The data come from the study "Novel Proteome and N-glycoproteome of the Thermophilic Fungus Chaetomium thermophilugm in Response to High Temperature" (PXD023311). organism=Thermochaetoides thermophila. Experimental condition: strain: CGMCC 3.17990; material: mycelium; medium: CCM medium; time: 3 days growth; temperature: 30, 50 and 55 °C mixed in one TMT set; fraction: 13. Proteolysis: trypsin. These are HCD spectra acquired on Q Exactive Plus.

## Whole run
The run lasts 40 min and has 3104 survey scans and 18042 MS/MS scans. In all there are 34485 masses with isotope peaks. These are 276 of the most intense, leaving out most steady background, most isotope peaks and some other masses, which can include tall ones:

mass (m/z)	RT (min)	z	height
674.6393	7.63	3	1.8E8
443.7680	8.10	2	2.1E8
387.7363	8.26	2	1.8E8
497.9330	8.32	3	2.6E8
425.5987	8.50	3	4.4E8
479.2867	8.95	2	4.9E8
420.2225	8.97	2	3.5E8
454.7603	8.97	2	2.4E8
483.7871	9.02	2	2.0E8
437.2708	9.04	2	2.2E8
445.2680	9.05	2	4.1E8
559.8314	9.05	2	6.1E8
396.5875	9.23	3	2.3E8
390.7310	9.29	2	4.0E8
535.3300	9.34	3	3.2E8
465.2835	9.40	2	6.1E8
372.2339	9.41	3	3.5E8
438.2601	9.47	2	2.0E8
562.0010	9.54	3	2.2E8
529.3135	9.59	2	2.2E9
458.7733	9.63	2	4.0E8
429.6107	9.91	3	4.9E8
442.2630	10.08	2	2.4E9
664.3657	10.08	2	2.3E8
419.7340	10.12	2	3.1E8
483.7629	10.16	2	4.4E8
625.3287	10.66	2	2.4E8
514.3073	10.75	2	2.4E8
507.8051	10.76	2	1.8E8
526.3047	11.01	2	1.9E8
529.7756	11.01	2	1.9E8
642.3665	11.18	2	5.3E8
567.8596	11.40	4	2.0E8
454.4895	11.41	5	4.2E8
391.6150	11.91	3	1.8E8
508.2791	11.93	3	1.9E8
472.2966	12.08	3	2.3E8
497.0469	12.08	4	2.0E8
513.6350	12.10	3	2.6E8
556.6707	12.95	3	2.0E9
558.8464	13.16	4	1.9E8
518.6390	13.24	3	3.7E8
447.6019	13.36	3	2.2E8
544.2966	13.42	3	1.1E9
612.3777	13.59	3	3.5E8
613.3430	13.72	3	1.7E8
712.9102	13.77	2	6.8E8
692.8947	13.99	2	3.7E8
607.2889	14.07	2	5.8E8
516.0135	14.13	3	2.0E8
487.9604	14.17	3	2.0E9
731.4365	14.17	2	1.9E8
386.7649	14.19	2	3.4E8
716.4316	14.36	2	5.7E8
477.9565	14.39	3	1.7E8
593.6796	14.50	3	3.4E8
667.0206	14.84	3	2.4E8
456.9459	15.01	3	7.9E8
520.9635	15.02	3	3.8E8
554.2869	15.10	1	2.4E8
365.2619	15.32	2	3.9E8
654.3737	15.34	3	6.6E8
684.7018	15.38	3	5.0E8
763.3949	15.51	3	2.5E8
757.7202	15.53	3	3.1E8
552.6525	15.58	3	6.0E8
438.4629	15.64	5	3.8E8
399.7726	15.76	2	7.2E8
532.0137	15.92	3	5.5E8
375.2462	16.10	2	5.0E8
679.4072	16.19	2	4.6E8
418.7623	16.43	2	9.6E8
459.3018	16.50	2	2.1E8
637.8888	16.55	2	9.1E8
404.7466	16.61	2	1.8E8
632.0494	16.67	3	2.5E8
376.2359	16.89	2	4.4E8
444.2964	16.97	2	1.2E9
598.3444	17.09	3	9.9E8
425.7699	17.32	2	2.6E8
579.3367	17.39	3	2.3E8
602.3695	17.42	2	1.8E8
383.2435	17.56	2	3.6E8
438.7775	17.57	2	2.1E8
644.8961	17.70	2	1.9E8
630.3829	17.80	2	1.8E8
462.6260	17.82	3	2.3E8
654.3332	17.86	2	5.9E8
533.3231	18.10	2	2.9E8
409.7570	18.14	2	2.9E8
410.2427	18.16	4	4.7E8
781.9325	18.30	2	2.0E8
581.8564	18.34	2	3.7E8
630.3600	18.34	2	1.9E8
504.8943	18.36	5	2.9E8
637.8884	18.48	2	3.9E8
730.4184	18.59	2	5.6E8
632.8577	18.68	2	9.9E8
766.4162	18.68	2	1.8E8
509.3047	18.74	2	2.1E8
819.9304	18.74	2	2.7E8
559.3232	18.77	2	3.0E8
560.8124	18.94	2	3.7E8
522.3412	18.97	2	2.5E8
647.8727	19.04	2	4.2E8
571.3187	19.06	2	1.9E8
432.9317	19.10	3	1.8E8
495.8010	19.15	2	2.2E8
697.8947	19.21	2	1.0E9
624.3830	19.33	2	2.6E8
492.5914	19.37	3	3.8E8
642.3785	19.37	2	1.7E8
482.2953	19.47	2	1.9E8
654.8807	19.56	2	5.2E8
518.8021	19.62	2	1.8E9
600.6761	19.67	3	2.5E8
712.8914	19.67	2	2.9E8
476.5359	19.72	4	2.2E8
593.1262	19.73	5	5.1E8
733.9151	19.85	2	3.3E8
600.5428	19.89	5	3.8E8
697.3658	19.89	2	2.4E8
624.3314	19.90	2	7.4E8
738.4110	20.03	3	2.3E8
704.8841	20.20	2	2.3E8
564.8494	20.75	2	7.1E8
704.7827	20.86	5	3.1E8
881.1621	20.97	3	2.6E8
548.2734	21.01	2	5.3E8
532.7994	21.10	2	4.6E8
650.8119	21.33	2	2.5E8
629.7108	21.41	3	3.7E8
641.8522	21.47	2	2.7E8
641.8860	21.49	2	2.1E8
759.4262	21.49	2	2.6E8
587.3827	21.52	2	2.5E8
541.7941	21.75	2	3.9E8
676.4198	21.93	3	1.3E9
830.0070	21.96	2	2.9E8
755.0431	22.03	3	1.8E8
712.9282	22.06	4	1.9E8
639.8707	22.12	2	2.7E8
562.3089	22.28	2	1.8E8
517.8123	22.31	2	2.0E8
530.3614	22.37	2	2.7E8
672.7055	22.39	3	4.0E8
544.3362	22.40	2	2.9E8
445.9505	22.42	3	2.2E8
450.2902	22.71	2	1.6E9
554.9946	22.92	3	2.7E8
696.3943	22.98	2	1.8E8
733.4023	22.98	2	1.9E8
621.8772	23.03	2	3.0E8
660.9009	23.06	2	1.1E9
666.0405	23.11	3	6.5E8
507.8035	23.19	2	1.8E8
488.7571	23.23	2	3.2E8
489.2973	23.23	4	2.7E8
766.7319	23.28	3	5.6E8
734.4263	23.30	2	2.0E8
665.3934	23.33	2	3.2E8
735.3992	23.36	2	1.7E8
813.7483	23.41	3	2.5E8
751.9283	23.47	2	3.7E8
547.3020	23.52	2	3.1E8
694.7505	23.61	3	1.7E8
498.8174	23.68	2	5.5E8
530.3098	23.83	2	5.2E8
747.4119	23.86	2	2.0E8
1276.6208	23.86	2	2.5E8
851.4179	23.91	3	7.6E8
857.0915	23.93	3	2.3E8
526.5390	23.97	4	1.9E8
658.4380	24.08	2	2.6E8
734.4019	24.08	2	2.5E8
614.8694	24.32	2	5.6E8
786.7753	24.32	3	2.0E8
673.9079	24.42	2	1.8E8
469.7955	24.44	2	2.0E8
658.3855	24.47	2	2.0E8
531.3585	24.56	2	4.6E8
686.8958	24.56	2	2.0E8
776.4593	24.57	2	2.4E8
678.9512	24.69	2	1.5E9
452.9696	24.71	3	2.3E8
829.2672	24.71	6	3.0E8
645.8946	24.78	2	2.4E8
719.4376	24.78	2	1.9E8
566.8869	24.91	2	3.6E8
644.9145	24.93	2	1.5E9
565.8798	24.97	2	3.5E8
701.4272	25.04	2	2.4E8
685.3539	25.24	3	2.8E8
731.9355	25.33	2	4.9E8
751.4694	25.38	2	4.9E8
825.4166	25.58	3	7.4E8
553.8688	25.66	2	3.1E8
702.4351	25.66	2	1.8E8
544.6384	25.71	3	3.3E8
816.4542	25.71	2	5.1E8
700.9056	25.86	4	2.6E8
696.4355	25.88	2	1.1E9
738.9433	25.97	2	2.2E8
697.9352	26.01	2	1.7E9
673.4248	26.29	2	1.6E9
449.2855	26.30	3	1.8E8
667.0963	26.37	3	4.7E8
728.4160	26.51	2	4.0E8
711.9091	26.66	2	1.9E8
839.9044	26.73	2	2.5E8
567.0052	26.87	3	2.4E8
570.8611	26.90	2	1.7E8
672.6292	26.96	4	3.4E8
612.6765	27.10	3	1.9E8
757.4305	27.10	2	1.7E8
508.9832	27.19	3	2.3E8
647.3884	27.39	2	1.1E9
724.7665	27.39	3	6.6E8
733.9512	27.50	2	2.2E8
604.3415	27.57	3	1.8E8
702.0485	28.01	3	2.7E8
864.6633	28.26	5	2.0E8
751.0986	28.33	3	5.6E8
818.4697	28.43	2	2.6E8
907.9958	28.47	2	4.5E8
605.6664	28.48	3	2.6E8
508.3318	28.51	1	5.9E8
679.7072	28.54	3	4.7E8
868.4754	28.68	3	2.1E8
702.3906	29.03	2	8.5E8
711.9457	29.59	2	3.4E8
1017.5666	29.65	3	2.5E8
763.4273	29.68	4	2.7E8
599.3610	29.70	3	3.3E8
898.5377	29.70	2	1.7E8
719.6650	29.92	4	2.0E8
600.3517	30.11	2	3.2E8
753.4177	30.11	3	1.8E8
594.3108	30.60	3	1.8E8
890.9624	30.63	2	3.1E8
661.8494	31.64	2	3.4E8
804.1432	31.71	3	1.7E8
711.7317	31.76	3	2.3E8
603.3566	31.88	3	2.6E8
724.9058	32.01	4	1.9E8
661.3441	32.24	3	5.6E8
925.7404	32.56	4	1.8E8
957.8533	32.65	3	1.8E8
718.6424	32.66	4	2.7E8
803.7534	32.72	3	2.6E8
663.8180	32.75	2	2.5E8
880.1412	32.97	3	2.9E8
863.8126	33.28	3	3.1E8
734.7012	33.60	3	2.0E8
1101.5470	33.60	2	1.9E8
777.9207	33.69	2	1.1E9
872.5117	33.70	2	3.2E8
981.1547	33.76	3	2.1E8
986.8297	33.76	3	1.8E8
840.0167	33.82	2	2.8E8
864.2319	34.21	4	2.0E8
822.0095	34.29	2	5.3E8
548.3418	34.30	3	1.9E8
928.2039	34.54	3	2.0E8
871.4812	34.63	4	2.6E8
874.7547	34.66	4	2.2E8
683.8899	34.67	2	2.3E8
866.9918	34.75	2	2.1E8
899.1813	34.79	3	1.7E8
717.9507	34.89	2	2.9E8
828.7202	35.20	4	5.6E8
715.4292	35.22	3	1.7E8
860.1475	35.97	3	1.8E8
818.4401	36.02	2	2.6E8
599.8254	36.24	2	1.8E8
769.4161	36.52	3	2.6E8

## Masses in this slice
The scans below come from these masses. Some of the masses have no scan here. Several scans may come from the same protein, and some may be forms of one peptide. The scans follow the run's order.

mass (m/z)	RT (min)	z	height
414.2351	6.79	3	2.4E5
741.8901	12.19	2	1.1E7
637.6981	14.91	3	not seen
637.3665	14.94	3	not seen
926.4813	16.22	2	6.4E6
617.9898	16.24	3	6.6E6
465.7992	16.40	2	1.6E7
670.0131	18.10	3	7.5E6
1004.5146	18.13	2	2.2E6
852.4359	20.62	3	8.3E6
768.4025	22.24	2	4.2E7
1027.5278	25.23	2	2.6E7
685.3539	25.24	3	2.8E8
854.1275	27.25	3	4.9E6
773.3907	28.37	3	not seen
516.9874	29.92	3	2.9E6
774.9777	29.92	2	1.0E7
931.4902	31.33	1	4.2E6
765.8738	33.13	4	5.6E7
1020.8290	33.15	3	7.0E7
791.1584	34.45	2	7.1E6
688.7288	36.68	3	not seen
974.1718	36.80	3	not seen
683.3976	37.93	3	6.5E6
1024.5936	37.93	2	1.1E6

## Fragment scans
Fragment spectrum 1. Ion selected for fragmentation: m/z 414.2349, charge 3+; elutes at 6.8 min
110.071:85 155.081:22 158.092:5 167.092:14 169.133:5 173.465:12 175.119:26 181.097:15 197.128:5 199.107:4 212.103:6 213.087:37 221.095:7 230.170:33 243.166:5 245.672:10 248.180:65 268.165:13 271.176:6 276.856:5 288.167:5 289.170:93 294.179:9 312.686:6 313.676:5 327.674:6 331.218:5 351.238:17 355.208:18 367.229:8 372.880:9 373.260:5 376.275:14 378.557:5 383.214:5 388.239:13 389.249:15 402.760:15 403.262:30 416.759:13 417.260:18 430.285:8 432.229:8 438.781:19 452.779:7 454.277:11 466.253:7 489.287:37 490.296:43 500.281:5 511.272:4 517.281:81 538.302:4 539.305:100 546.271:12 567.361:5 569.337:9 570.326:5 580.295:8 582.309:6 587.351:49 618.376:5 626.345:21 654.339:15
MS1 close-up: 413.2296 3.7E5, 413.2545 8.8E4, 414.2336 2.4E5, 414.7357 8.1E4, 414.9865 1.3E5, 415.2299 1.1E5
Peptide: [TMT6plex]-TGEHPTTIR - fairly confident
From: DNA-directed RNA polymerase subunit beta (CTHT_0045510, G0S9E0, Chaetomium thermophilum)
Annotation: 110.07 (imm. H) | 158.09 (y1-17) | 175.12 (y1) | 230.17 (tag ion) | 271.18 (y2-17) | 294.18 (y5^2) | 327.67 (b4^2) | 331.22 (b1) | 388.24 (b2) | 389.25 (y3) | 489.29 (a3) | 490.30 (y4) | 517.28 (b3) | 569.34 (y5-18) | 570.33 (y5-17) | 587.35 (y5) | 626.35 (a4) | 654.34 (b4)

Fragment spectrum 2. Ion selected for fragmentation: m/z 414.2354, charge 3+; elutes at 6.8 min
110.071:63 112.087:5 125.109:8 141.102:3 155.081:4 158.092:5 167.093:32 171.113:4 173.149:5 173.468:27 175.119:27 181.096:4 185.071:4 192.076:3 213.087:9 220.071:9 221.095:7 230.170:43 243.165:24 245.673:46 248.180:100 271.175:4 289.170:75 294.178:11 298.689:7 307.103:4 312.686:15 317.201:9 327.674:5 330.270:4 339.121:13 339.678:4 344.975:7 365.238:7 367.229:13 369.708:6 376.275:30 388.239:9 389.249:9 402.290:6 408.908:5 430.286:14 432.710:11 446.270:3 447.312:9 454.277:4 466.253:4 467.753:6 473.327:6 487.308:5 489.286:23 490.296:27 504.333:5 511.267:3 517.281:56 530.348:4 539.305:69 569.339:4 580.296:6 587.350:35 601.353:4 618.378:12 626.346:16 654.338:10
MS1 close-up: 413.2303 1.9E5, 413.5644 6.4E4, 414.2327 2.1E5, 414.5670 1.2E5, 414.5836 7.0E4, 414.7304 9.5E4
Same precursor as scan 1 and at about the same time. The peaks in common include that scan's b3, b4, b4^2, y1, y3, y4, y5 and y5^2.
Peptide: [TMT6plex]-TGEHPTTIR - leaning
From: DNA-directed RNA polymerase subunit beta (CTHT_0045510, G0S9E0, Chaetomium thermophilum), if the peptide is right
Annotation: 110.07 (imm. H) | 112.09 (imm. R-17) | 158.09 (y1-17) | 175.12 (y1) | 230.17 (tag ion) | 271.18 (y2-17) | 294.18 (y5^2) | 327.67 (b4^2) | 388.24 (b2) | 389.25 (y3) | 489.29 (a3) | 490.30 (y4) | 517.28 (b3) | 569.34 (y5-18) | 587.35 (y5) | 626.35 (a4) | 654.34 (b4)

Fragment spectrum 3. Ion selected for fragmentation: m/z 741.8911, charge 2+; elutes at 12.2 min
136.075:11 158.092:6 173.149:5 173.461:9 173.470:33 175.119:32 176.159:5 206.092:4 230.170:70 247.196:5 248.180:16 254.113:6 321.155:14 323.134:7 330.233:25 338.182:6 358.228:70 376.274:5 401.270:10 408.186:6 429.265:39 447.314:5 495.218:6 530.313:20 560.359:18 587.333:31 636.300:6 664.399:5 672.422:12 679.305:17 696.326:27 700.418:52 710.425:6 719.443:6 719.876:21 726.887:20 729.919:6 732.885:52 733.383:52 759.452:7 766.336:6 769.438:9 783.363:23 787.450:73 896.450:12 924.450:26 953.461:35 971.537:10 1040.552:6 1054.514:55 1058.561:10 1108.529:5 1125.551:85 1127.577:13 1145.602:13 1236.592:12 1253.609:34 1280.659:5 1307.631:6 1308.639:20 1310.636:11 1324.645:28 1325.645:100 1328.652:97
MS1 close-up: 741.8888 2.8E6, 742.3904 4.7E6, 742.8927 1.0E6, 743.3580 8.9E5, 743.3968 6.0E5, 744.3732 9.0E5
Peptide: [TMT6plex]-QATGLSPSSSYR - confident
From: NONE-like protein (CTHT_0008190, G0RZZ7, Chaetomium thermophilum)
Annotation: 136.08 (imm. Y) | 158.09 (y1-17) | 175.12 (y1) | 230.17 (tag ion) | 321.16 (y2-17) | 330.23 (a1) | 338.18 (y2) | 358.23 (b1) | 401.27 (a2) | 408.19 (y3-17) | 429.27 (b2) | 495.22 (y4-17) | 530.31 (b3) | 587.33 (b4) | 672.42 (a5) | 679.31 (y6-17) | 696.33 (y6) | 700.42 (b5) | 732.89 (precursor-18^2) | 733.38 (precursor-17^2) | 759.45 (a6) | 766.34 (y7-17) | 769.44 (b6-18) | 783.36 (y7) | 787.45 (b6) | 896.45 (y8) | 953.46 (y9) | 971.54 (b8) | 1040.55 (b9-18) | 1054.51 (y10) | 1058.56 (b9) | 1108.53 (y11-17) | 1125.55 (y11) | 1127.58 (b10-18) | 1145.60 (b10)

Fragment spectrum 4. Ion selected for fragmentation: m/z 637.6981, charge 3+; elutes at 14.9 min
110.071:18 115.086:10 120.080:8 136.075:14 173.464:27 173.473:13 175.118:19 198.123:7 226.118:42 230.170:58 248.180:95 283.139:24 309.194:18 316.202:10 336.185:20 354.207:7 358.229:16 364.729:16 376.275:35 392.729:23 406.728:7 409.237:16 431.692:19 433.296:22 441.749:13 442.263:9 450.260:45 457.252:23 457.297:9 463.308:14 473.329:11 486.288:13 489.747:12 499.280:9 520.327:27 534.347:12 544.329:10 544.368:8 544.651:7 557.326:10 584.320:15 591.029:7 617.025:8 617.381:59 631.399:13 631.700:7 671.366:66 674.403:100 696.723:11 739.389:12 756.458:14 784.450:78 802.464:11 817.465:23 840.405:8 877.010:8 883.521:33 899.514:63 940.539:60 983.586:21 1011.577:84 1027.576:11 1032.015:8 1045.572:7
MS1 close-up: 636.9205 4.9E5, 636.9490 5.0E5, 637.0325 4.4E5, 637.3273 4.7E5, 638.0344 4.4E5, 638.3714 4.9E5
Peptide: [TMT6plex]-QQANLVGAPQGPSGK[TMT6plex] picked at isotope +1 - confident
From: Putative SAC3 family protein (CTHT_0066750, G0SGL4, Chaetomium thermophilum)
Annotation: 198.12 (int(PQ-28)) | 226.12 (int(PQ)) | 230.17 (tag ion) | 283.14 (int(PQG)) | 309.19 (y4^2) | 358.23 (b1) | 376.28 (y1) | 392.73 (y6-18^2) | 433.30 (y2) | 441.75 (y7-17^2) | 450.26 (y7^2) | 486.29 (b2) | 520.33 (y3) | 557.33 (b3) | 617.38 (y4) | 671.37 (b4) | 674.40 (y5) | 756.46 (a5) | 784.45 (b5) | 802.46 (y6) | 883.52 (b6) | 899.51 (y7) | 940.54 (b7) | 983.59 (a8) | 1011.58 (b8) | 1027.58 (y9)

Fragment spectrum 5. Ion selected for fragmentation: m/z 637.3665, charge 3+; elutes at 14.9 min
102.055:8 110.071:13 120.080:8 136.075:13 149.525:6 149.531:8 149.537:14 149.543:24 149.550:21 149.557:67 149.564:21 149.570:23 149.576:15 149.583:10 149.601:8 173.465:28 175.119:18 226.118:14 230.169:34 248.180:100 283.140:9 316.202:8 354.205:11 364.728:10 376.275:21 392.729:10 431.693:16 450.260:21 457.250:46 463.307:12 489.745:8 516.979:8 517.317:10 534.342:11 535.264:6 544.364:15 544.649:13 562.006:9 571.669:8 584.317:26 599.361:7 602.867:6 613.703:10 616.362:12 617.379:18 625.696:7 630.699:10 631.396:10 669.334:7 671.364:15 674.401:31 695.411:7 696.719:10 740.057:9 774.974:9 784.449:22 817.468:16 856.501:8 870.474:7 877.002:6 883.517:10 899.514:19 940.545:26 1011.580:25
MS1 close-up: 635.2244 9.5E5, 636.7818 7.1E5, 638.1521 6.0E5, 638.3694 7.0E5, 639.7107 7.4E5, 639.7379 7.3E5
Peptide: [TMT6plex]-QQANLVGAPQGPSGK[TMT6plex] - confident
From: Putative SAC3 family protein (CTHT_0066750, G0SGL4, Chaetomium thermophilum)
Annotation: 226.12 (int(GAP)) | 230.17 (tag ion) | 283.14 (int(PQG)) | 376.28 (y1) | 392.73 (y6-18^2) | 450.26 (y7^2) | 617.38 (y4) | 671.36 (b4) | 674.40 (y5) | 784.45 (b5) | 883.52 (b6) | 899.51 (y7) | 940.55 (b7) | 1011.58 (b8)

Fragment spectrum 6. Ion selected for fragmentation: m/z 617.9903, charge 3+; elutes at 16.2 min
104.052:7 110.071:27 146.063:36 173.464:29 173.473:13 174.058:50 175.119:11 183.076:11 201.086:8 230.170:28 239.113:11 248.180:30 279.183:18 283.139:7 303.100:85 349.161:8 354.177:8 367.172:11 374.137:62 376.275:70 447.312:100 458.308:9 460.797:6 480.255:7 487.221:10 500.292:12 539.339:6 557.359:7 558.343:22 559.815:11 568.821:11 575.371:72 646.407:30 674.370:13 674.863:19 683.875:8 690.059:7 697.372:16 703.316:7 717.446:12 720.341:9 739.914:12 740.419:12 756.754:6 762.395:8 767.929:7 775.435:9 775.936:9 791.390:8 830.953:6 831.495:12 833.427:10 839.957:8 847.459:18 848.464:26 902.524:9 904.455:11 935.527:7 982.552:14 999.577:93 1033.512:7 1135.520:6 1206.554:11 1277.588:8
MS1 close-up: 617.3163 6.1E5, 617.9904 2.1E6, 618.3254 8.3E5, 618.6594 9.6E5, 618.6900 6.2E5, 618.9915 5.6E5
Peptide: [Acetyl]-MEAIQTHPANAAQAK[TMT6plex] - confident
From: Putative tata-box binding protein (CTHT_0042720, G0SAL6, Chaetomium thermophilum)
Annotation: 104.05 (imm. M) | 110.07 (imm. H) | 146.06 (a1) | 174.06 (b1) | 183.08 (int(EA-18)) | 201.09 (int(EA)) | 230.17 (tag ion) | 239.11 (int(TH)) | 283.14 (int(PAN)) | 303.10 (b2) | 349.16 (int(QTH-18)) | 354.18 (int(PANA)) | 367.17 (int(QTH)) | 374.14 (b3) | 376.28 (y1) | 447.31 (y2) | 480.26 (int(IQTH)) | 487.22 (b4) | 500.29 (y8^2) | 557.36 (y3-18) | 558.34 (y3-17) | 568.82 (y9^2) | 575.37 (y3) | 646.41 (y4) | 674.37 (y11-18^2) | 674.86 (y11-17^2) | 717.45 (y5) | 739.91 (y12^2) | 740.42 (y12^2+i) | 775.44 (y13^2) | 775.94 (y13^2+i) | 830.95 (y14-18^2) | 831.50 (y6) | 839.96 (y14^2) | 902.52 (y7) | 982.55 (y8-17) | 999.58 (y8) | 1135.52 (b10) | 1206.55 (b11) | 1277.59 (b12)

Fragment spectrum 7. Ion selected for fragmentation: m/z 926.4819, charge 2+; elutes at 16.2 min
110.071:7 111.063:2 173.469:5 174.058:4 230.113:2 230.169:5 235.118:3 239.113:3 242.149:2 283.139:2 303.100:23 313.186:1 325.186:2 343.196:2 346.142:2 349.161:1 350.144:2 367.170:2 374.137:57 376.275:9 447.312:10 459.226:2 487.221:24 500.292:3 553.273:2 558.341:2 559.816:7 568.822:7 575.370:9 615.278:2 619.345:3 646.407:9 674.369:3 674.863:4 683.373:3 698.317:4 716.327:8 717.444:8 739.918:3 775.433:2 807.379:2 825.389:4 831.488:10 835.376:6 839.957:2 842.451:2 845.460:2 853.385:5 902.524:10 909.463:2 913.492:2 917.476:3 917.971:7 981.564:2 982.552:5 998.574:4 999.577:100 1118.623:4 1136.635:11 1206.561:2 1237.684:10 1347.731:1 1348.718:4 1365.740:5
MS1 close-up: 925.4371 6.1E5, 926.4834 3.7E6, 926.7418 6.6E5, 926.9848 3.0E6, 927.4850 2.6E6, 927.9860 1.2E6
Same neutral mass as scan 6, at another charge and at about the same time. The peaks in common include scan 6's y6, y7, y8, y8^2, y9^2, y12^2, y13^2 and y14^2.
Peptide: [Acetyl]-MEAIQTHPANAAQAK[TMT6plex] - confident
From: Putative tata-box binding protein (CTHT_0042720, G0SAL6, Chaetomium thermophilum)
Annotation: 110.07 (imm. H) | 174.06 (b1) | 230.11 (int(QT)) | 230.17 (tag ion) | 235.12 (int(HP)) | 239.11 (int(TH)) | 242.15 (int(IQ)) | 283.14 (int(PAN)) | 303.10 (b2) | 313.19 (int(AIQ)) | 325.19 (int(IQT-18)) | 343.20 (int(IQT)) | 346.14 (a3) | 349.16 (int(QTH-18)) | 367.17 (int(QTH)) | 374.14 (b3) | 376.28 (y1) | 447.31 (y2) | 459.23 (a4) | 487.22 (b4) | 500.29 (y8^2) | 553.27 (int(PANAAQ)) | 558.34 (y3-17) | 568.82 (y9^2) | 575.37 (y3) | 615.28 (b5) | 619.35 (y10^2) | 646.41 (y4) | 674.37 (y11-18^2) | 674.86 (y11-17^2) | 683.37 (y11^2) | 698.32 (b6-18) | 716.33 (b6) | 717.44 (y5) | 739.92 (y12^2) | 775.43 (y13^2) | 825.39 (a7) | 831.49 (y6) | 835.38 (b7-18) | 839.96 (y14^2) | 853.39 (b7) | 902.52 (y7) | 917.48 (precursor-18^2) | 917.97 (precursor-17^2) | 982.55 (y8-17) | 999.58 (y8) | 1136.64 (y9) | 1206.56 (b11) | 1237.68 (y10) | 1347.73 (y11-18) | 1348.72 (y11-17) | 1365.74 (y11)

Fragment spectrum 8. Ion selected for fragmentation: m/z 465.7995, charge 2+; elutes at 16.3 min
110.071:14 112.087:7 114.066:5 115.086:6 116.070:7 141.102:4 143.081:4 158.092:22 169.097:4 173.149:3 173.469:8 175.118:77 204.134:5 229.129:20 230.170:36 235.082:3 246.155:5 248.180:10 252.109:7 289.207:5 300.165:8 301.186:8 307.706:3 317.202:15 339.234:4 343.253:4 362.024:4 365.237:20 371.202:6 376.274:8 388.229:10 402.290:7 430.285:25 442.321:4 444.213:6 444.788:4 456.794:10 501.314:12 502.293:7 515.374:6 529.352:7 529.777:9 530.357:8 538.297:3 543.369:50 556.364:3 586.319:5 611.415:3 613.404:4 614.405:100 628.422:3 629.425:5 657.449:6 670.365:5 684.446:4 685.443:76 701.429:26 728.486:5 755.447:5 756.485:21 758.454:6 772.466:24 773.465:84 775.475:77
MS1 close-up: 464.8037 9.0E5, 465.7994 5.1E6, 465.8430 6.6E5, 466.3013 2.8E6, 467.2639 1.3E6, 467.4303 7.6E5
Peptide: [TMT6plex]-SLLAAAR - fairly confident
From: NONE-like protein (CTHT_0008190, G0RZZ7, Chaetomium thermophilum)
Annotation: 112.09 (imm. R-17) | 115.09 (int(AA-28)) | 143.08 (int(AA)) | 158.09 (y1-17) | 175.12 (y1) | 229.13 (y2-17) | 230.17 (tag ion) | 246.16 (y2) | 289.21 (a1) | 300.17 (y3-17) | 307.71 (y6^2) | 317.20 (b1) | 371.20 (y4-17) | 388.23 (y4) | 402.29 (a2) | 430.29 (b2) | 456.79 (precursor-18^2) | 501.31 (y5) | 515.37 (a3) | 543.37 (b3) | 614.41 (b4) | 657.45 (a5) | 685.44 (b5) | 728.49 (a6) | 756.49 (b6)

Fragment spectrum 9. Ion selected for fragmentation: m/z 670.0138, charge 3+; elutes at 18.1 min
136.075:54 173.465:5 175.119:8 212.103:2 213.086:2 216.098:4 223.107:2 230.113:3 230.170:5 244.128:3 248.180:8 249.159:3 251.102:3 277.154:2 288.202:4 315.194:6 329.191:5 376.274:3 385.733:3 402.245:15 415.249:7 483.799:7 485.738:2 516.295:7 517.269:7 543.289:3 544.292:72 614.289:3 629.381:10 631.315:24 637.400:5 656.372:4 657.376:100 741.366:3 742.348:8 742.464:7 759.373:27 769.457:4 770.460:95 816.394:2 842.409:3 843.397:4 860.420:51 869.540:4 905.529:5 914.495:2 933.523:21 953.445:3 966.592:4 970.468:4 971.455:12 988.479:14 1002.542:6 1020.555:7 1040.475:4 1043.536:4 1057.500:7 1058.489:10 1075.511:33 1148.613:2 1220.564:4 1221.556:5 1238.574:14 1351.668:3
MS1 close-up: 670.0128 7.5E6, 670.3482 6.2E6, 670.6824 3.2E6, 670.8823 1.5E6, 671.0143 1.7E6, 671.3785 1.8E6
Peptide: [TMT6plex]-GQEILYSQTQNDNLR - confident
From: JmjC domain-containing protein (CTHT_0065950, G0SGD7, Chaetomium thermophilum)
Annotation: 136.08 (imm. Y) | 175.12 (y1) | 212.10 (int(QT-18)) | 216.10 (int(SQ)) | 223.11 (int(YS-28)) | 230.11 (int(QT)) | 230.17 (tag ion) | 249.16 (int(LY-28)) | 251.10 (int(YS)) | 277.15 (int(LY)) | 288.20 (y2) | 402.25 (y3) | 415.25 (b2) | 485.74 (y8-18^2) | 516.30 (a3) | 517.27 (y4) | 544.29 (b3) | 614.29 (y5-17) | 629.38 (a4) | 631.32 (y5) | 657.38 (b4) | 741.37 (y6-18) | 742.35 (y6-17) | 742.46 (a5) | 759.37 (y6) | 770.46 (b5) | 842.41 (y7-18) | 843.40 (y7-17) | 860.42 (y7) | 905.53 (a6) | 933.52 (b6) | 970.47 (y8-18) | 971.46 (y8-17) | 988.48 (y8) | 1002.54 (b7-18) | 1020.56 (b7) | 1057.50 (y9-18) | 1058.49 (y9-17) | 1075.51 (y9) | 1148.61 (b8) | 1220.56 (y10-18) | 1221.56 (y10-17) | 1238.57 (y10) | 1351.67 (y11)

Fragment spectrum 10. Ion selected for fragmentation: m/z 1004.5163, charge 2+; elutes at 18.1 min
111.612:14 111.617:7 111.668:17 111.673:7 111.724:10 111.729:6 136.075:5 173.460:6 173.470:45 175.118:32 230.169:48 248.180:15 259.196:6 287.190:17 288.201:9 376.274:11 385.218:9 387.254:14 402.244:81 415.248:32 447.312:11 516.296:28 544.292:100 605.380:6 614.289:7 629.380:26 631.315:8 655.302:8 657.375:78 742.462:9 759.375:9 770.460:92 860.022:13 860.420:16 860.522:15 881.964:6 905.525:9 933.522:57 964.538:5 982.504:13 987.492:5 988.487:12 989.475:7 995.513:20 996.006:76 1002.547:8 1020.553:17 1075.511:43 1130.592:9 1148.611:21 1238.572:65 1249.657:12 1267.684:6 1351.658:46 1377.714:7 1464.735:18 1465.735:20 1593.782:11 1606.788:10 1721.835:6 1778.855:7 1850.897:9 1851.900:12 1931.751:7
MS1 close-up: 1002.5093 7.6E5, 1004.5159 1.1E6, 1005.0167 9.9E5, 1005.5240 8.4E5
Same neutral mass as scan 9, in a different charge state and at about the same time. Shared peaks include scan 9's y2, y3, y5, y6, y7, y9, y10 and y11.
Peptide: [TMT6plex]-GQEILYSQTQNDNLR - confident
From: JmjC domain-containing protein (CTHT_0065950, G0SGD7, Chaetomium thermophilum)
Annotation: 136.08 (imm. Y) | 175.12 (y1) | 230.17 (tag ion) | 259.20 (a1) | 287.19 (b1) | 288.20 (y2) | 385.22 (y3-17) | 387.25 (a2) | 402.24 (y3) | 415.25 (b2) | 516.30 (a3) | 544.29 (b3) | 614.29 (y5-17) | 629.38 (a4) | 631.32 (y5) | 657.38 (b4) | 742.46 (a5) | 759.38 (y6) | 770.46 (b5) | 860.42 (y7) | 905.53 (a6) | 933.52 (b6) | 995.51 (precursor-18^2) | 996.01 (precursor-17^2) | 1002.55 (b7-18) | 1020.55 (b7) | 1075.51 (y9) | 1130.59 (b8-18) | 1148.61 (b8) | 1238.57 (y10) | 1249.66 (b9) | 1351.66 (y11) | 1377.71 (b10) | 1464.74 (y12) | 1465.74 (y12+i) | 1593.78 (y13) | 1606.79 (b12) | 1721.84 (y14)

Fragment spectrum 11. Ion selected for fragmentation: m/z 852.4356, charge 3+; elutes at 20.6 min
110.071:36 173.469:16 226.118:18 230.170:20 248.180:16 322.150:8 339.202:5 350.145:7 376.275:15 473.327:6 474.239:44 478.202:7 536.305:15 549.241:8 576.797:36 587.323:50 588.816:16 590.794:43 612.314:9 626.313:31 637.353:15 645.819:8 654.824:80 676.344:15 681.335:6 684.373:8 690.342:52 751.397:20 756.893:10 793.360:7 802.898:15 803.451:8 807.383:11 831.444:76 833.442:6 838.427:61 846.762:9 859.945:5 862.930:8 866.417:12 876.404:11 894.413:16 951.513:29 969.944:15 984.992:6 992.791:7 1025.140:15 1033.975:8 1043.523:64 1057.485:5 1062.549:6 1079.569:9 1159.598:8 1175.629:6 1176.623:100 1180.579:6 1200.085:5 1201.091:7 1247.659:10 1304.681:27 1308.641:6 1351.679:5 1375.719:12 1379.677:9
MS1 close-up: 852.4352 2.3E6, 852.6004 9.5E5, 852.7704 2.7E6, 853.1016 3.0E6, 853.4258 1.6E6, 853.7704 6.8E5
Peptide: [TMT6plex]-EDIPFPDHAGAPQISNTC[Carbamidomethyl]K[TMT6plex] - confident
From: non-specific serine/threonine protein kinase (CTHT_0005670, G0RY73, Chaetomium thermophilum)
Annotation: 110.07 (imm. H) | 226.12 (int(PQ)) | 230.17 (tag ion) | 339.20 (int(PQI)) | 350.15 (int(PDH)) | 376.28 (y1) | 474.24 (b2) | 478.20 (int(PDHAG)) | 536.31 (y2) | 549.24 (int(PDHAGA)) | 587.32 (b3) | 588.82 (y8^2) | 590.79 (b8^2) | 626.31 (b9^2) | 637.35 (y3) | 645.82 (b10-18^2) | 654.82 (b10^2) | 681.34 (b11-18^2) | 684.37 (b4) | 690.34 (b11^2) | 751.40 (y4) | 756.89 (y12^2) | 802.90 (b13^2) | 803.45 (a5) | 831.44 (b5) | 838.43 (y5) | 846.76 (precursor-17^3) | 862.93 (y14^2) | 951.51 (y6) | 984.99 (y16^2) | 1043.52 (b7) | 1062.55 (y7-17) | 1079.57 (y7) | 1159.60 (y8-17) | 1176.62 (y8) | 1180.58 (b8) | 1247.66 (y9) | 1304.68 (y10) | 1308.64 (b10) | 1351.68 (a11) | 1375.72 (y11) | 1379.68 (b11)

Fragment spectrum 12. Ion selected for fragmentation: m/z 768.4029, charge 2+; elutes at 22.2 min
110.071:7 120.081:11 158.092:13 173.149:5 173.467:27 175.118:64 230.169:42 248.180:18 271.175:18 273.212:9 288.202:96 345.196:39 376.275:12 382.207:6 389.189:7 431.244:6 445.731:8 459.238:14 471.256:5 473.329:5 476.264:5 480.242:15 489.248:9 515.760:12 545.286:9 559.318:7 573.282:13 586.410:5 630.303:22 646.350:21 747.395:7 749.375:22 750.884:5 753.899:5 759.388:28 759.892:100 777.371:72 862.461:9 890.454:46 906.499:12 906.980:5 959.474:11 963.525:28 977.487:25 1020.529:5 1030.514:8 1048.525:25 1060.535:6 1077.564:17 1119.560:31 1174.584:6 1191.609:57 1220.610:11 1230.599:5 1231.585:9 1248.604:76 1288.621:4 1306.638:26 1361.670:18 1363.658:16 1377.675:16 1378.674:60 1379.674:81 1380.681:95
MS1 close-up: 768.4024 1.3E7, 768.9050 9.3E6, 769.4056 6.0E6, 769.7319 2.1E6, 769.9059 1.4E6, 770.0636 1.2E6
Peptide: [TMT6plex]-DNNGFISAAELR - confident
From: Calmodulin (CTHT_0067840, G0SGW8, Chaetomium thermophilum)
Annotation: 120.08 (imm. F) | 158.09 (y1-17) | 175.12 (y1) | 230.17 (tag ion) | 271.18 (y2-17) | 288.20 (y2) | 345.20 (b1) | 431.24 (a2) | 459.24 (b2) | 471.26 (y4-17) | 545.29 (a3) | 559.32 (y5) | 573.28 (b3) | 630.30 (b4) | 646.35 (y6) | 749.38 (a5) | 759.89 (precursor-17^2) | 777.37 (b5) | 862.46 (a6) | 890.45 (b6) | 906.50 (y8) | 959.47 (b7-18) | 963.53 (y9) | 977.49 (b7) | 1020.53 (a8) | 1030.51 (b8-18) | 1048.53 (b8) | 1060.54 (y10-17) | 1077.56 (y10) | 1119.56 (b9) | 1174.58 (y11-17) | 1191.61 (y11) | 1220.61 (a10) | 1230.60 (b10-18) | 1231.59 (b10-17) | 1248.60 (b10)

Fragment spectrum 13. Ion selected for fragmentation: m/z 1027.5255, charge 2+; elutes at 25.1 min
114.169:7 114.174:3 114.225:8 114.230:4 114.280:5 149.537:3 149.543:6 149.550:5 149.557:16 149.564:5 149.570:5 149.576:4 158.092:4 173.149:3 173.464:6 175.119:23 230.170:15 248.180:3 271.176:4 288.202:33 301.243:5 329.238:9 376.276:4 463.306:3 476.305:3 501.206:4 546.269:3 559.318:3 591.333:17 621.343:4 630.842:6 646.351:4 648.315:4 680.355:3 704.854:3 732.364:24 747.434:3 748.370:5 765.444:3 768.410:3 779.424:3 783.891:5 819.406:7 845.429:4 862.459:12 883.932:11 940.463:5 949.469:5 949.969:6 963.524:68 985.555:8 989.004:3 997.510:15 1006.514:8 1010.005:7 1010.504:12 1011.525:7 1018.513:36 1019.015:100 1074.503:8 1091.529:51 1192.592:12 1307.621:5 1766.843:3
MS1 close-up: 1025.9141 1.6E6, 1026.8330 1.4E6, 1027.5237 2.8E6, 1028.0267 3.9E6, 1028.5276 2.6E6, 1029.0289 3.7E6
Compared with scan 12, the neutral mass is about 518.25 Da heavier. Recurring here: scan 12's y1, y2, y5, y6 and y9. Shifted by that mass: scan 12's b3 to 1091.53 (b7 here), b10 to 1766.84 (b14 here).
Peptide: [TMT6plex]-VFDRDNN[Deamidated]GFISAAELR - confident
From: Calmodulin (CTHT_0067840, G0SGW8, Chaetomium thermophilum)
Annotation: 158.09 (y1-17) | 175.12 (y1) | 230.17 (tag ion) | 271.18 (y2-17) | 288.20 (y2) | 301.24 (a1) | 329.24 (b1) | 476.31 (b2) | 501.21 (int(DRDN)) | 559.32 (y5) | 591.33 (b3) | 646.35 (y6) | 648.32 (b9^2) | 704.85 (b10^2) | 732.36 (y13^2) | 747.43 (b4) | 748.37 (b11^2) | 783.89 (b12^2) | 819.41 (b13^2) | 845.43 (b5-17) | 862.46 (b5) | 883.93 (b14^2) | 940.46 (b15^2) | 963.52 (y9) | 1018.51 (precursor-18^2) | 1019.02 (precursor-17^2) | 1074.50 (b7-17) | 1091.53 (b7) | 1192.59 (y11) | 1307.62 (y12) | 1766.84 (b14)

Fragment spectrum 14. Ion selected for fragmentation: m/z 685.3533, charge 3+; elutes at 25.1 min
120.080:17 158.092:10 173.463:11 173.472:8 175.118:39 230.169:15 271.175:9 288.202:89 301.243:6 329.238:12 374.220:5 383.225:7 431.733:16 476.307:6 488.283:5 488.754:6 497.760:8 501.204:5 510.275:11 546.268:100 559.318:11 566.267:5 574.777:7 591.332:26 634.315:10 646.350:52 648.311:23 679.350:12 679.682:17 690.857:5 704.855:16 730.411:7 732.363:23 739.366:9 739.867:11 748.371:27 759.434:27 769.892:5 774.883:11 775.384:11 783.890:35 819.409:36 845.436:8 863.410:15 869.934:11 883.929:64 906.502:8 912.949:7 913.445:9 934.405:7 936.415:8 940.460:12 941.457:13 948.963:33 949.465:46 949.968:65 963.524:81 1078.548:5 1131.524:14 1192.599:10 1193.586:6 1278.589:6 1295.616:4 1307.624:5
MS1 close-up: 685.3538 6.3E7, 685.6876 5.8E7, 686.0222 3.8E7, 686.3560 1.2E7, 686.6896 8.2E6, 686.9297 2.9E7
Same neutral mass as scan 13, at another charge and at about the same time. The peaks in common include that scan's y1, y2, y5, y6, y9, y11, y12 and y13^2.
Peptide: [TMT6plex]-VFDRDNN[Deamidated]GFISAAELR - confident
From: Calmodulin (CTHT_0067840, G0SGW8, Chaetomium thermophilum)
Annotation: 120.08 (imm. F) | 158.09 (y1-17) | 175.12 (y1) | 230.17 (tag ion) | 271.18 (y2-17) | 288.20 (y2) | 301.24 (a1) | 329.24 (b1) | 374.22 (b4^2) | 431.73 (b5^2) | 476.31 (b2) | 488.28 (y4) | 488.75 (b6^2) | 501.20 (int(DRDN)) | 546.27 (b7^2) | 559.32 (y5) | 566.27 (b8-17^2) | 574.78 (b8^2) | 591.33 (b3) | 646.35 (y6) | 648.31 (b9^2) | 679.35 (precursor-18^3) | 679.68 (precursor-17^3) | 704.86 (b10^2) | 730.41 (b4-17) | 732.36 (y13^2) | 739.37 (b11-18^2) | 739.87 (b11-18^2+i) | 748.37 (b11^2) | 759.43 (y7) | 774.88 (b12-18^2) | 775.38 (b12-18^2+i) | 783.89 (b12^2) | 819.41 (b13^2) | 845.44 (b5-17) | 863.41 (y15^2) | 883.93 (b14^2) | 906.50 (y8) | 963.52 (y9) | 1078.55 (y10) | 1131.52 (b8-17) | 1192.60 (y11) | 1278.59 (b9-17) | 1295.62 (b9) | 1307.62 (y12)

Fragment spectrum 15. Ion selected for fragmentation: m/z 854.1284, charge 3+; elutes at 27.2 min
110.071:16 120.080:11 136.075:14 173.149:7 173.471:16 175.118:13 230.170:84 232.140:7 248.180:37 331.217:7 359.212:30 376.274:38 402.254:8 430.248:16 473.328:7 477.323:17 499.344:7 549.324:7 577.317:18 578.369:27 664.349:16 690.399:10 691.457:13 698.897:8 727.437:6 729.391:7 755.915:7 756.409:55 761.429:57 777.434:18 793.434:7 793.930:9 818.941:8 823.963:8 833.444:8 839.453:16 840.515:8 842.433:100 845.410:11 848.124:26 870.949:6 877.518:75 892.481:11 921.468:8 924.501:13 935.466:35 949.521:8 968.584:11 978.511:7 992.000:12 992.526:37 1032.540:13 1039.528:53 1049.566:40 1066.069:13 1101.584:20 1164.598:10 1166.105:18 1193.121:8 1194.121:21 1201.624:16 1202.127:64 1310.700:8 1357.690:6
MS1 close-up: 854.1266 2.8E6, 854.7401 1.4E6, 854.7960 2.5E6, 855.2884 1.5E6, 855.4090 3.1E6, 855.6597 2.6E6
Peptide: [TMT6plex]-EAFSLFDK[TMT6plex]DGDGQ[Deamidated]ITTK[TMT6plex] - confident
From: Calmodulin (CTHT_0067840, G0SGW8, Chaetomium thermophilum)
Annotation: 120.08 (imm. F) | 230.17 (tag ion) | 331.22 (a1) | 359.21 (b1) | 376.27 (y1) | 402.25 (a2) | 430.25 (b2) | 477.32 (y2) | 549.32 (a3) | 577.32 (b3) | 578.37 (y3) | 664.35 (b4) | 691.46 (y4) | 698.90 (b8^2) | 756.41 (b9^2) | 761.43 (y10^2) | 777.43 (b5) | 818.94 (y11^2) | 842.43 (b11^2) | 848.12 (precursor-18^3) | 870.95 (b12^2) | 877.52 (y6) | 892.48 (y12^2) | 924.50 (b6) | 935.47 (b13^2) | 992.00 (b14^2) | 992.53 (y14^2) | 1032.54 (y8-17) | 1039.53 (b7) | 1049.57 (y8) | 1066.07 (y15^2) | 1101.58 (y16^2) | 1164.60 (y9)

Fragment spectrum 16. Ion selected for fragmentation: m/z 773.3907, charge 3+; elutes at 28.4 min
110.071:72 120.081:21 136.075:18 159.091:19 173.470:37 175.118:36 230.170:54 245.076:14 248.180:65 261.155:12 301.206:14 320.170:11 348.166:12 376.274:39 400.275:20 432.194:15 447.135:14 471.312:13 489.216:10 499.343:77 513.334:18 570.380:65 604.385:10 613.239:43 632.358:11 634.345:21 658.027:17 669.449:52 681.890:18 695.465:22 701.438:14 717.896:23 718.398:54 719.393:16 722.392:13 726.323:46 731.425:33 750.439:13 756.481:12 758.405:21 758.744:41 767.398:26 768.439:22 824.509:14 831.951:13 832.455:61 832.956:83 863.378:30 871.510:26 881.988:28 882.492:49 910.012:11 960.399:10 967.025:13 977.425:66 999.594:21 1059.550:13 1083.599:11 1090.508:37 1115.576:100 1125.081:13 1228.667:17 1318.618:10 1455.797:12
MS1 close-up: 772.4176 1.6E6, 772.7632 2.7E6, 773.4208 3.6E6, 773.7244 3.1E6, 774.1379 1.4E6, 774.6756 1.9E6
Peptide: [TMT6plex]-ALGVVSDEDILNHIC[Carbamidomethyl]YDR - confident
From: DNA-directed RNA polymerase subunit beta (CTHT_0045510, G0S9E0, Chaetomium thermophilum)
Annotation: 110.07 (imm. H) | 136.08 (imm. Y) | 175.12 (y1) | 230.17 (tag ion) | 245.08 (int(DE)) | 301.21 (b1) | 432.19 (y6^2) | 447.14 (int(SDED)) | 471.31 (b3) | 489.22 (y7^2) | 570.38 (b4) | 613.24 (y4) | 669.45 (b5) | 726.32 (y5) | 756.48 (b6) | 863.38 (y6) | 871.51 (b7) | 960.40 (y7-17) | 977.43 (y7) | 1090.51 (y8) | 1115.58 (b9) | 1228.67 (b10) | 1318.62 (y10) | 1455.80 (b12)

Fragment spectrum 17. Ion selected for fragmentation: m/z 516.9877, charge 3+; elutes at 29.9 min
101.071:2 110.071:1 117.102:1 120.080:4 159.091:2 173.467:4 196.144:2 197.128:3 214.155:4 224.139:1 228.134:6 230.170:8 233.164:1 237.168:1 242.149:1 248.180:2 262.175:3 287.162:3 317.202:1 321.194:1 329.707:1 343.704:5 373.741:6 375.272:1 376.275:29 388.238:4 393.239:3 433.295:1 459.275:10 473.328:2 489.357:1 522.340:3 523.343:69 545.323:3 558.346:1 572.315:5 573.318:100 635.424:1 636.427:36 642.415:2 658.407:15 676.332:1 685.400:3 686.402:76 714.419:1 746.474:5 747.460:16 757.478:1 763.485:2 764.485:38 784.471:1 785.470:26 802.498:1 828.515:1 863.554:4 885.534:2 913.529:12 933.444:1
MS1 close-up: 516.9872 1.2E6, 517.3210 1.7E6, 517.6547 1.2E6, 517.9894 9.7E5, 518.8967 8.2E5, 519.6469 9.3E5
Peptide: [TMT6plex]-SAANIVQIFK[TMT6plex] - confident
From: DNA-directed RNA polymerase subunit beta (CTHT_0045510, G0S9E0, Chaetomium thermophilum)
Annotation: 101.07 (imm. Q) | 120.08 (imm. F) | 214.16 (int(QI-28)) | 228.13 (int(NI)) | 230.17 (tag ion) | 242.15 (int(QI)) | 262.18 (y2^2) | 317.20 (b1) | 376.28 (y1) | 388.24 (b2) | 459.28 (b3) | 523.34 (y2) | 545.32 (a4) | 573.32 (b4) | 636.43 (y3) | 658.41 (a5) | 686.40 (b5) | 746.47 (y4-18) | 747.46 (y4-17) | 757.48 (a6) | 764.49 (y4) | 785.47 (b6) | 863.55 (y5) | 885.53 (a7) | 913.53 (b7)

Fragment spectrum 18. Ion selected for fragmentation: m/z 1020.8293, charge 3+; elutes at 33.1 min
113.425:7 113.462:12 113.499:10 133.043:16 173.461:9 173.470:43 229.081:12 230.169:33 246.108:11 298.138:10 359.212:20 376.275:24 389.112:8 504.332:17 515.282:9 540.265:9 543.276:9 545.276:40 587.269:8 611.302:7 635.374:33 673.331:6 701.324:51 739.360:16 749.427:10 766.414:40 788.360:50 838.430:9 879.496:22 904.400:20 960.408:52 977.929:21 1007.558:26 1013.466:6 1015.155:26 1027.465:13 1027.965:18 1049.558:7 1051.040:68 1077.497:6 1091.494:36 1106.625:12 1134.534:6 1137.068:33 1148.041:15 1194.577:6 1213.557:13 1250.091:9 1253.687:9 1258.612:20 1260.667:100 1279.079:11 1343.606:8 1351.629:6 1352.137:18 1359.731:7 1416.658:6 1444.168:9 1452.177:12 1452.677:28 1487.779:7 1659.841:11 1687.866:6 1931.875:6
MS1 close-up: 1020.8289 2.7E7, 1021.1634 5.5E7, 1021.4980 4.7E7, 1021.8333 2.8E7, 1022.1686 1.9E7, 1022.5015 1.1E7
Peptide: [TMT6plex]-EADQDGDGRIDYNEFVQLMMQK[TMT6plex] - confident
From: Calmodulin (CTHT_0067840, G0SGW8, Chaetomium thermophilum)
Annotation: 230.17 (tag ion) | 359.21 (b1) | 376.28 (y1) | 504.33 (y2) | 545.28 (b3) | 587.27 (b9^2) | 635.37 (y3) | 673.33 (b4) | 701.32 (b11^2) | 766.41 (y4) | 788.36 (b5) | 879.50 (y5) | 904.40 (b14^2) | 960.41 (b7) | 977.93 (b15^2) | 1007.56 (y6) | 1015.16 (precursor-17^3) | 1027.47 (b16^2) | 1027.97 (b16^2+i) | 1051.04 (y15^2) | 1091.49 (b17^2) | 1106.63 (y7) | 1137.07 (y17^2) | 1148.04 (b18^2) | 1194.58 (y18^2) | 1213.56 (b19^2) | 1250.09 (y19-17^2) | 1253.69 (y8) | 1258.61 (y19^2) | 1279.08 (b20^2) | 1351.63 (y21^2) | 1352.14 (y21^2+i) | 1659.84 (y11)

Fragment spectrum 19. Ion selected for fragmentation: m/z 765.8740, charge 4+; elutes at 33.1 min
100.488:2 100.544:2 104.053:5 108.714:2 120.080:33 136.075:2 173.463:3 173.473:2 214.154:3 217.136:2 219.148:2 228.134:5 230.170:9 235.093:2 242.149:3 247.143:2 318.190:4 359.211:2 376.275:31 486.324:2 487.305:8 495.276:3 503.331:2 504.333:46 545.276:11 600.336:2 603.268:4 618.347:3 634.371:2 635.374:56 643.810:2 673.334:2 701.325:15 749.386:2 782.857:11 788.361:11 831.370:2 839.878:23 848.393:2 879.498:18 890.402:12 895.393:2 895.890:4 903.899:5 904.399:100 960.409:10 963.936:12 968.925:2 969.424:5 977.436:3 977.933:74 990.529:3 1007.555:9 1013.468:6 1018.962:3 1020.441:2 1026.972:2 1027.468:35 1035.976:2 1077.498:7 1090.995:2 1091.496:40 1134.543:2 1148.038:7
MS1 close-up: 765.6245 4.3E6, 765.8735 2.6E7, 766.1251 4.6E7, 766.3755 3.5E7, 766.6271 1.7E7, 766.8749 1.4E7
The same neutral mass as scan 18, in a different charge state and at about the same time. The peaks in common include that scan's b16^2, b17^2, b18^2, y1, y2, y3, y5 and y6.
Peptide: [TMT6plex]-EADQDGDGRIDYNEFVQLMMQK[TMT6plex] - confident
From: Calmodulin (CTHT_0067840, G0SGW8, Chaetomium thermophilum)
Annotation: 104.05 (imm. M) | 120.08 (imm. F) | 136.08 (imm. Y) | 214.15 (int(QL-28)) | 219.15 (int(FV-28)) | 228.13 (int(VQ)) | 230.17 (tag ion) | 242.15 (int(QL)) | 247.14 (int(FV)) | 318.19 (y3^2) | 359.21 (b1) | 376.28 (y1) | 486.32 (y2-18) | 487.31 (y2-17) | 504.33 (y2) | 545.28 (b3) | 618.35 (y3-17) | 635.37 (y3) | 643.81 (b10^2) | 673.33 (b4) | 701.33 (b11^2) | 749.39 (y4-17) | 782.86 (b12^2) | 788.36 (b5) | 831.37 (b13-17^2) | 839.88 (b13^2) | 879.50 (y5) | 895.39 (b14-18^2) | 895.89 (b14-17^2) | 904.40 (b14^2) | 960.41 (b7) | 968.93 (b15-18^2) | 969.42 (b15-17^2) | 977.93 (b15^2) | 990.53 (y6-17) | 1007.56 (y6) | 1018.96 (b16-17^2) | 1027.47 (b16^2) | 1091.50 (b17^2) | 1148.04 (b18^2)

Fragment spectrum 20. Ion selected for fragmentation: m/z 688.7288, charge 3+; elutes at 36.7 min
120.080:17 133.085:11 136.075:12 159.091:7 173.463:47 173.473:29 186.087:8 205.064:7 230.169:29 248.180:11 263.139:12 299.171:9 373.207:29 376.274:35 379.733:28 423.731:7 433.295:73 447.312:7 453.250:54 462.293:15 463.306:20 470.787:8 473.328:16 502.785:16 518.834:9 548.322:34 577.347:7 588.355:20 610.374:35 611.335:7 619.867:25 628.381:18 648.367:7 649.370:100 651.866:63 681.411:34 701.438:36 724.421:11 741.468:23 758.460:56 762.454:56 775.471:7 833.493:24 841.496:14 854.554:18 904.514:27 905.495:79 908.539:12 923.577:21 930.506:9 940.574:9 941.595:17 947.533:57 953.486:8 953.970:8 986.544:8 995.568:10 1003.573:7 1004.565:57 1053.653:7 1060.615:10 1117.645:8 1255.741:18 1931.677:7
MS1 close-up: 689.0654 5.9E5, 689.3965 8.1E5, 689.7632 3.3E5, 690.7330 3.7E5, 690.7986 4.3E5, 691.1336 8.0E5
Peptide: [TMT6plex]-SLSALGM[Oxidation]VINALTDGK[TMT6plex] - confident
From: Kinesin-like protein (CTHT_0034320, G0S663, Chaetomium thermophilum)
Annotation: 186.09 (int(NA)) | 205.06 (int(GM[Oxidation])) | 230.17 (tag ion) | 299.17 (int(INA)) | 376.27 (y1) | 433.30 (y2) | 548.32 (y3) | 588.36 (b4) | 649.37 (y4) | 701.44 (b5) | 758.46 (b6) | 762.45 (y5) | 833.49 (y6) | 841.50 (b7-64) | 905.50 (b7) | 930.51 (y7-17) | 947.53 (y7) | 986.54 (b8-18) | 1004.57 (b8) | 1053.65 (b9-64) | 1060.62 (y8) | 1117.65 (b9)

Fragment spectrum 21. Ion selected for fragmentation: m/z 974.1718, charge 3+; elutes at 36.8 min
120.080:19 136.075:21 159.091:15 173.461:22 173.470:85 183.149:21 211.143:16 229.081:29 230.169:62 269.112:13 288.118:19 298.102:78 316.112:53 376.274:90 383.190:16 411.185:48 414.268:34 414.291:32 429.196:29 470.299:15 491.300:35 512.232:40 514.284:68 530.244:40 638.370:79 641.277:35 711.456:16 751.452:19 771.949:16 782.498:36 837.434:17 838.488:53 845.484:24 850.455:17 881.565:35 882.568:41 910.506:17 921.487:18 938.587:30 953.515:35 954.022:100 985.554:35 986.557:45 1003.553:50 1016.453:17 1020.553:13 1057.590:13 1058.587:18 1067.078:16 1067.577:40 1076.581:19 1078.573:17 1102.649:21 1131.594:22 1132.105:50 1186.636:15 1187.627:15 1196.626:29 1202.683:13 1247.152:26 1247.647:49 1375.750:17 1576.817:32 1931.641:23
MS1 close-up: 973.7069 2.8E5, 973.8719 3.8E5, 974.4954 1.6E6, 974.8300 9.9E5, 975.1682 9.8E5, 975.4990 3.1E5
Peptide: [Acetyl]-ADSLTEEQVSEFK[TMT6plex]EAFSLFDK[TMT6plex] - fairly confident
From: Calmodulin (CTHT_0067840, G0SGW8, Chaetomium thermophilum)
Annotation: 120.08 (imm. F) | 229.08 (b2) | 230.17 (tag ion) | 288.12 (a3) | 298.10 (b3-18) | 316.11 (b3) | 376.27 (y1) | 411.19 (b4-18) | 429.20 (b4) | 491.30 (y2) | 512.23 (b5-18) | 530.24 (b5) | 638.37 (y3) | 641.28 (b6-18) | 751.45 (y4) | 771.95 (y9^2) | 838.49 (y5) | 845.48 (y10^2) | 953.52 (y12^2) | 985.55 (y6) | 1067.08 (y14^2) | 1131.59 (y15^2) | 1132.11 (y15^2+i) | 1187.63 (y16-17^2)

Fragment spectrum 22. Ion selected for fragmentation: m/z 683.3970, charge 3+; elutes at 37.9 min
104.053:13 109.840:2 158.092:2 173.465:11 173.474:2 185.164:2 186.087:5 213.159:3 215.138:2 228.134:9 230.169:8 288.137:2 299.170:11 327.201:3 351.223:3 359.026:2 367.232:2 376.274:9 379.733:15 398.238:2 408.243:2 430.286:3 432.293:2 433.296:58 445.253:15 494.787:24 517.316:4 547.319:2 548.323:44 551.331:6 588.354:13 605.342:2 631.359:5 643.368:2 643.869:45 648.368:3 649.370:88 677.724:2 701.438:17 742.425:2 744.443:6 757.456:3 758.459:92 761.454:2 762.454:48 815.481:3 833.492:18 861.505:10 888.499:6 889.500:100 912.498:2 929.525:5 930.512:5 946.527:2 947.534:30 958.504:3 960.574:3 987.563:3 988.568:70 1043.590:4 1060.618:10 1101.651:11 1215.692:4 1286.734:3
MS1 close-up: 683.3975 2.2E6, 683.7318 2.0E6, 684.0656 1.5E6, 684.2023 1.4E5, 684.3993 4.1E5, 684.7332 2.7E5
Against scan 20, this peptide measures about 16.00 Da lighter. The peaks in common include scan 20's y1, y2, y3, y4, y5, y6, y7 and y8. Moved by the same mass: scan 20's b7 to 889.50, b8 to 988.57, b9 to 1101.65.
Peptide: [TMT6plex]-SLSALGMVINALTDGK[TMT6plex] - confident
From: Kinesin-like protein (CTHT_0034320, G0S663, Chaetomium thermophilum)
Annotation: 104.05 (imm. M) | 158.09 (int(NA-28)) | 185.16 (int(VI-28)) | 186.09 (int(NA)) | 213.16 (int(VI)) | 215.14 (int(LT)) | 228.13 (int(IN)) | 230.17 (tag ion) | 288.14 (int(GMV)) | 299.17 (int(INA)) | 327.20 (int(VIN)) | 376.27 (y1) | 398.24 (int(VINA)) | 408.24 (y6-18^2) | 430.29 (b2) | 433.30 (y2) | 517.32 (b3) | 548.32 (y3) | 588.35 (b4) | 631.36 (y4-18) | 649.37 (y4) | 677.72 (precursor-17^3) | 701.44 (b5) | 744.44 (y5-18) | 758.46 (b6) | 762.45 (y5) | 815.48 (y6-18) | 833.49 (y6) | 861.51 (a7) | 889.50 (b7) | 929.53 (y7-18) | 930.51 (y7-17) | 947.53 (y7) | 960.57 (a8) | 988.57 (b8) | 1043.59 (y8-17) | 1060.62 (y8) | 1101.65 (b9) | 1215.69 (b10) | 1286.73 (b11)

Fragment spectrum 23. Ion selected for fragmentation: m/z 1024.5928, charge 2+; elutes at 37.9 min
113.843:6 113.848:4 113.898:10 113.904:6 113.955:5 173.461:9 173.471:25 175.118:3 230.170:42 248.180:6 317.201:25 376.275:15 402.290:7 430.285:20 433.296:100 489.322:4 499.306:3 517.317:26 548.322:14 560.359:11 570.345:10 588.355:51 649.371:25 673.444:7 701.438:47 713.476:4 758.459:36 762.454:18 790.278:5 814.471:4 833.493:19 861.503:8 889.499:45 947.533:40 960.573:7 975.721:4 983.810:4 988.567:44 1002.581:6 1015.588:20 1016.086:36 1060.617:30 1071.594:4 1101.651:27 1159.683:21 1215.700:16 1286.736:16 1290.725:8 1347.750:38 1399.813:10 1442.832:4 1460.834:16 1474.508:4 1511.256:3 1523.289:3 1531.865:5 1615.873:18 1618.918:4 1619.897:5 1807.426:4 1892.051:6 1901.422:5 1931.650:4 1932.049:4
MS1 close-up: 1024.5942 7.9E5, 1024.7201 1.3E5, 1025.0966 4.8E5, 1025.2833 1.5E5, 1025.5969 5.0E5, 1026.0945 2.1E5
Same neutral mass as scan 22, at another charge and at about the same time. The peaks in common include scan 22's y1, y2, y3, y4, y5, y6, y7 and y8.
Peptide: [TMT6plex]-SLSALGMVINALTDGK[TMT6plex] - confident
From: Kinesin-like protein (CTHT_0034320, G0S663, Chaetomium thermophilum)
Annotation: 230.17 (tag ion) | 317.20 (b1) | 376.28 (y1) | 402.29 (a2) | 430.29 (b2) | 433.30 (y2) | 489.32 (a3) | 499.31 (b3-18) | 517.32 (b3) | 548.32 (y3) | 560.36 (a4) | 570.35 (b4-18) | 588.36 (b4) | 649.37 (y4) | 673.44 (a5) | 701.44 (b5) | 758.46 (b6) | 762.45 (y5) | 833.49 (y6) | 861.50 (a7) | 889.50 (b7) | 947.53 (y7) | 960.57 (a8) | 988.57 (b8) | 1015.59 (precursor-18^2) | 1016.09 (precursor-17^2) | 1060.62 (y8) | 1101.65 (b9) | 1159.68 (y9) | 1215.70 (b10) | 1286.74 (b11) | 1290.73 (y10) | 1347.75 (y11) | 1399.81 (b12) | 1442.83 (y12-18) | 1460.83 (y12) | 1531.87 (y13)

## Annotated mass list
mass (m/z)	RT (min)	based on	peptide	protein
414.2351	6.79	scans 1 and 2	[TMT6plex]-TGEHPTTIR	DNA-directed RNA polymerase subunit beta (G0S9E0)
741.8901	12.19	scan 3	[TMT6plex]-QATGLSPSSSYR	NONE-like protein (G0RZZ7)
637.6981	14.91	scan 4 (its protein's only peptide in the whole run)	[TMT6plex]-QQANLVGAPQGPSGK[TMT6plex] picked at isotope +1	Putative SAC3 family protein (G0SGL4) (rests on one peptide)
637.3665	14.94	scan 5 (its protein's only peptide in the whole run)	[TMT6plex]-QQANLVGAPQGPSGK[TMT6plex]	Putative SAC3 family protein (G0SGL4) (rests on one peptide)
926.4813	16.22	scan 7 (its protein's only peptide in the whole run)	[Acetyl]-MEAIQTHPANAAQAK[TMT6plex]	Putative tata-box binding protein (G0SAL6) (rests on one peptide)
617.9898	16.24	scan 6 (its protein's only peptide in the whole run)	[Acetyl]-MEAIQTHPANAAQAK[TMT6plex]	Putative tata-box binding protein (G0SAL6) (rests on one peptide)
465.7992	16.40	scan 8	[TMT6plex]-SLLAAAR	NONE-like protein (G0RZZ7)
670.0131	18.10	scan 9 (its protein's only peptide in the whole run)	[TMT6plex]-GQEILYSQTQNDNLR	JmjC domain-containing protein (G0SGD7) (rests on one peptide)
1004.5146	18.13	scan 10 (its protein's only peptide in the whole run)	[TMT6plex]-GQEILYSQTQNDNLR	JmjC domain-containing protein (G0SGD7) (rests on one peptide)
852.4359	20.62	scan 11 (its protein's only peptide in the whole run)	[TMT6plex]-EDIPFPDHAGAPQISNTC[Carbamidomethyl]K[TMT6plex]	non-specific serine/threonine protein kinase (G0RY73) (rests on one peptide)
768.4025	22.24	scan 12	[TMT6plex]-DNNGFISAAELR	Calmodulin (G0SGW8)
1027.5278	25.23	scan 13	[TMT6plex]-VFDRDNN[Deamidated]GFISAAELR	Calmodulin (G0SGW8)
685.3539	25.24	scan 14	[TMT6plex]-VFDRDNN[Deamidated]GFISAAELR	Calmodulin (G0SGW8)
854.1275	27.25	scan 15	[TMT6plex]-EAFSLFDK[TMT6plex]DGDGQ[Deamidated]ITTK[TMT6plex]	Calmodulin (G0SGW8)
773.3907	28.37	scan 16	[TMT6plex]-ALGVVSDEDILNHIC[Carbamidomethyl]YDR	DNA-directed RNA polymerase subunit beta (G0S9E0)
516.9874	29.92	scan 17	[TMT6plex]-SAANIVQIFK[TMT6plex]	DNA-directed RNA polymerase subunit beta (G0S9E0)
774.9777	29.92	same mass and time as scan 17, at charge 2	[TMT6plex]-SAANIVQIFK[TMT6plex]	DNA-directed RNA polymerase subunit beta (G0S9E0)
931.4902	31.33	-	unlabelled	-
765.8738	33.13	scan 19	[TMT6plex]-EADQDGDGRIDYNEFVQLMMQK[TMT6plex]	Calmodulin (G0SGW8)
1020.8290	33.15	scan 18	[TMT6plex]-EADQDGDGRIDYNEFVQLMMQK[TMT6plex]	Calmodulin (G0SGW8)
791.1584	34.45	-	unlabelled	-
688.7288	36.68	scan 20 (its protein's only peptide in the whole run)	[TMT6plex]-SLSALGM[Oxidation]VINALTDGK[TMT6plex]	Kinesin-like protein (G0S663) (rests on one peptide)
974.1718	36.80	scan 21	[Acetyl]-ADSLTEEQVSEFK[TMT6plex]EAFSLFDK[TMT6plex]	Calmodulin (G0SGW8)
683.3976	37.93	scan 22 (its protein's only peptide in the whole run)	[TMT6plex]-SLSALGMVINALTDGK[TMT6plex]	Kinesin-like protein (G0S663) (rests on one peptide)
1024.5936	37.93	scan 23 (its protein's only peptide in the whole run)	[TMT6plex]-SLSALGMVINALTDGK[TMT6plex]	Kinesin-like protein (G0S663) (rests on one peptide)

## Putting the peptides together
- Scans 1, 16 and 17: 3 peptides of DNA-directed RNA polymerase subunit beta (CTHT_0045510, G0S9E0, Chaetomium thermophilum). These scans cover residues 179-187, 267-276 and 341-358 of its 1286 residues. Scan 2 may belong here too.
- Scans 3 and 8: 2 peptides of NONE-like protein (CTHT_0008190, G0RZZ7, Chaetomium thermophilum). These scans cover residues 95-106 and 319-325 of its 403 residues.
- Scans 12, 13, 14, 15, 18, 19 and 21: 5 peptides of Calmodulin (CTHT_0067840, G0SGW8, Chaetomium thermophilum). These scans cover residues 2-31, 92-107 and 128-149 of its 149 residues.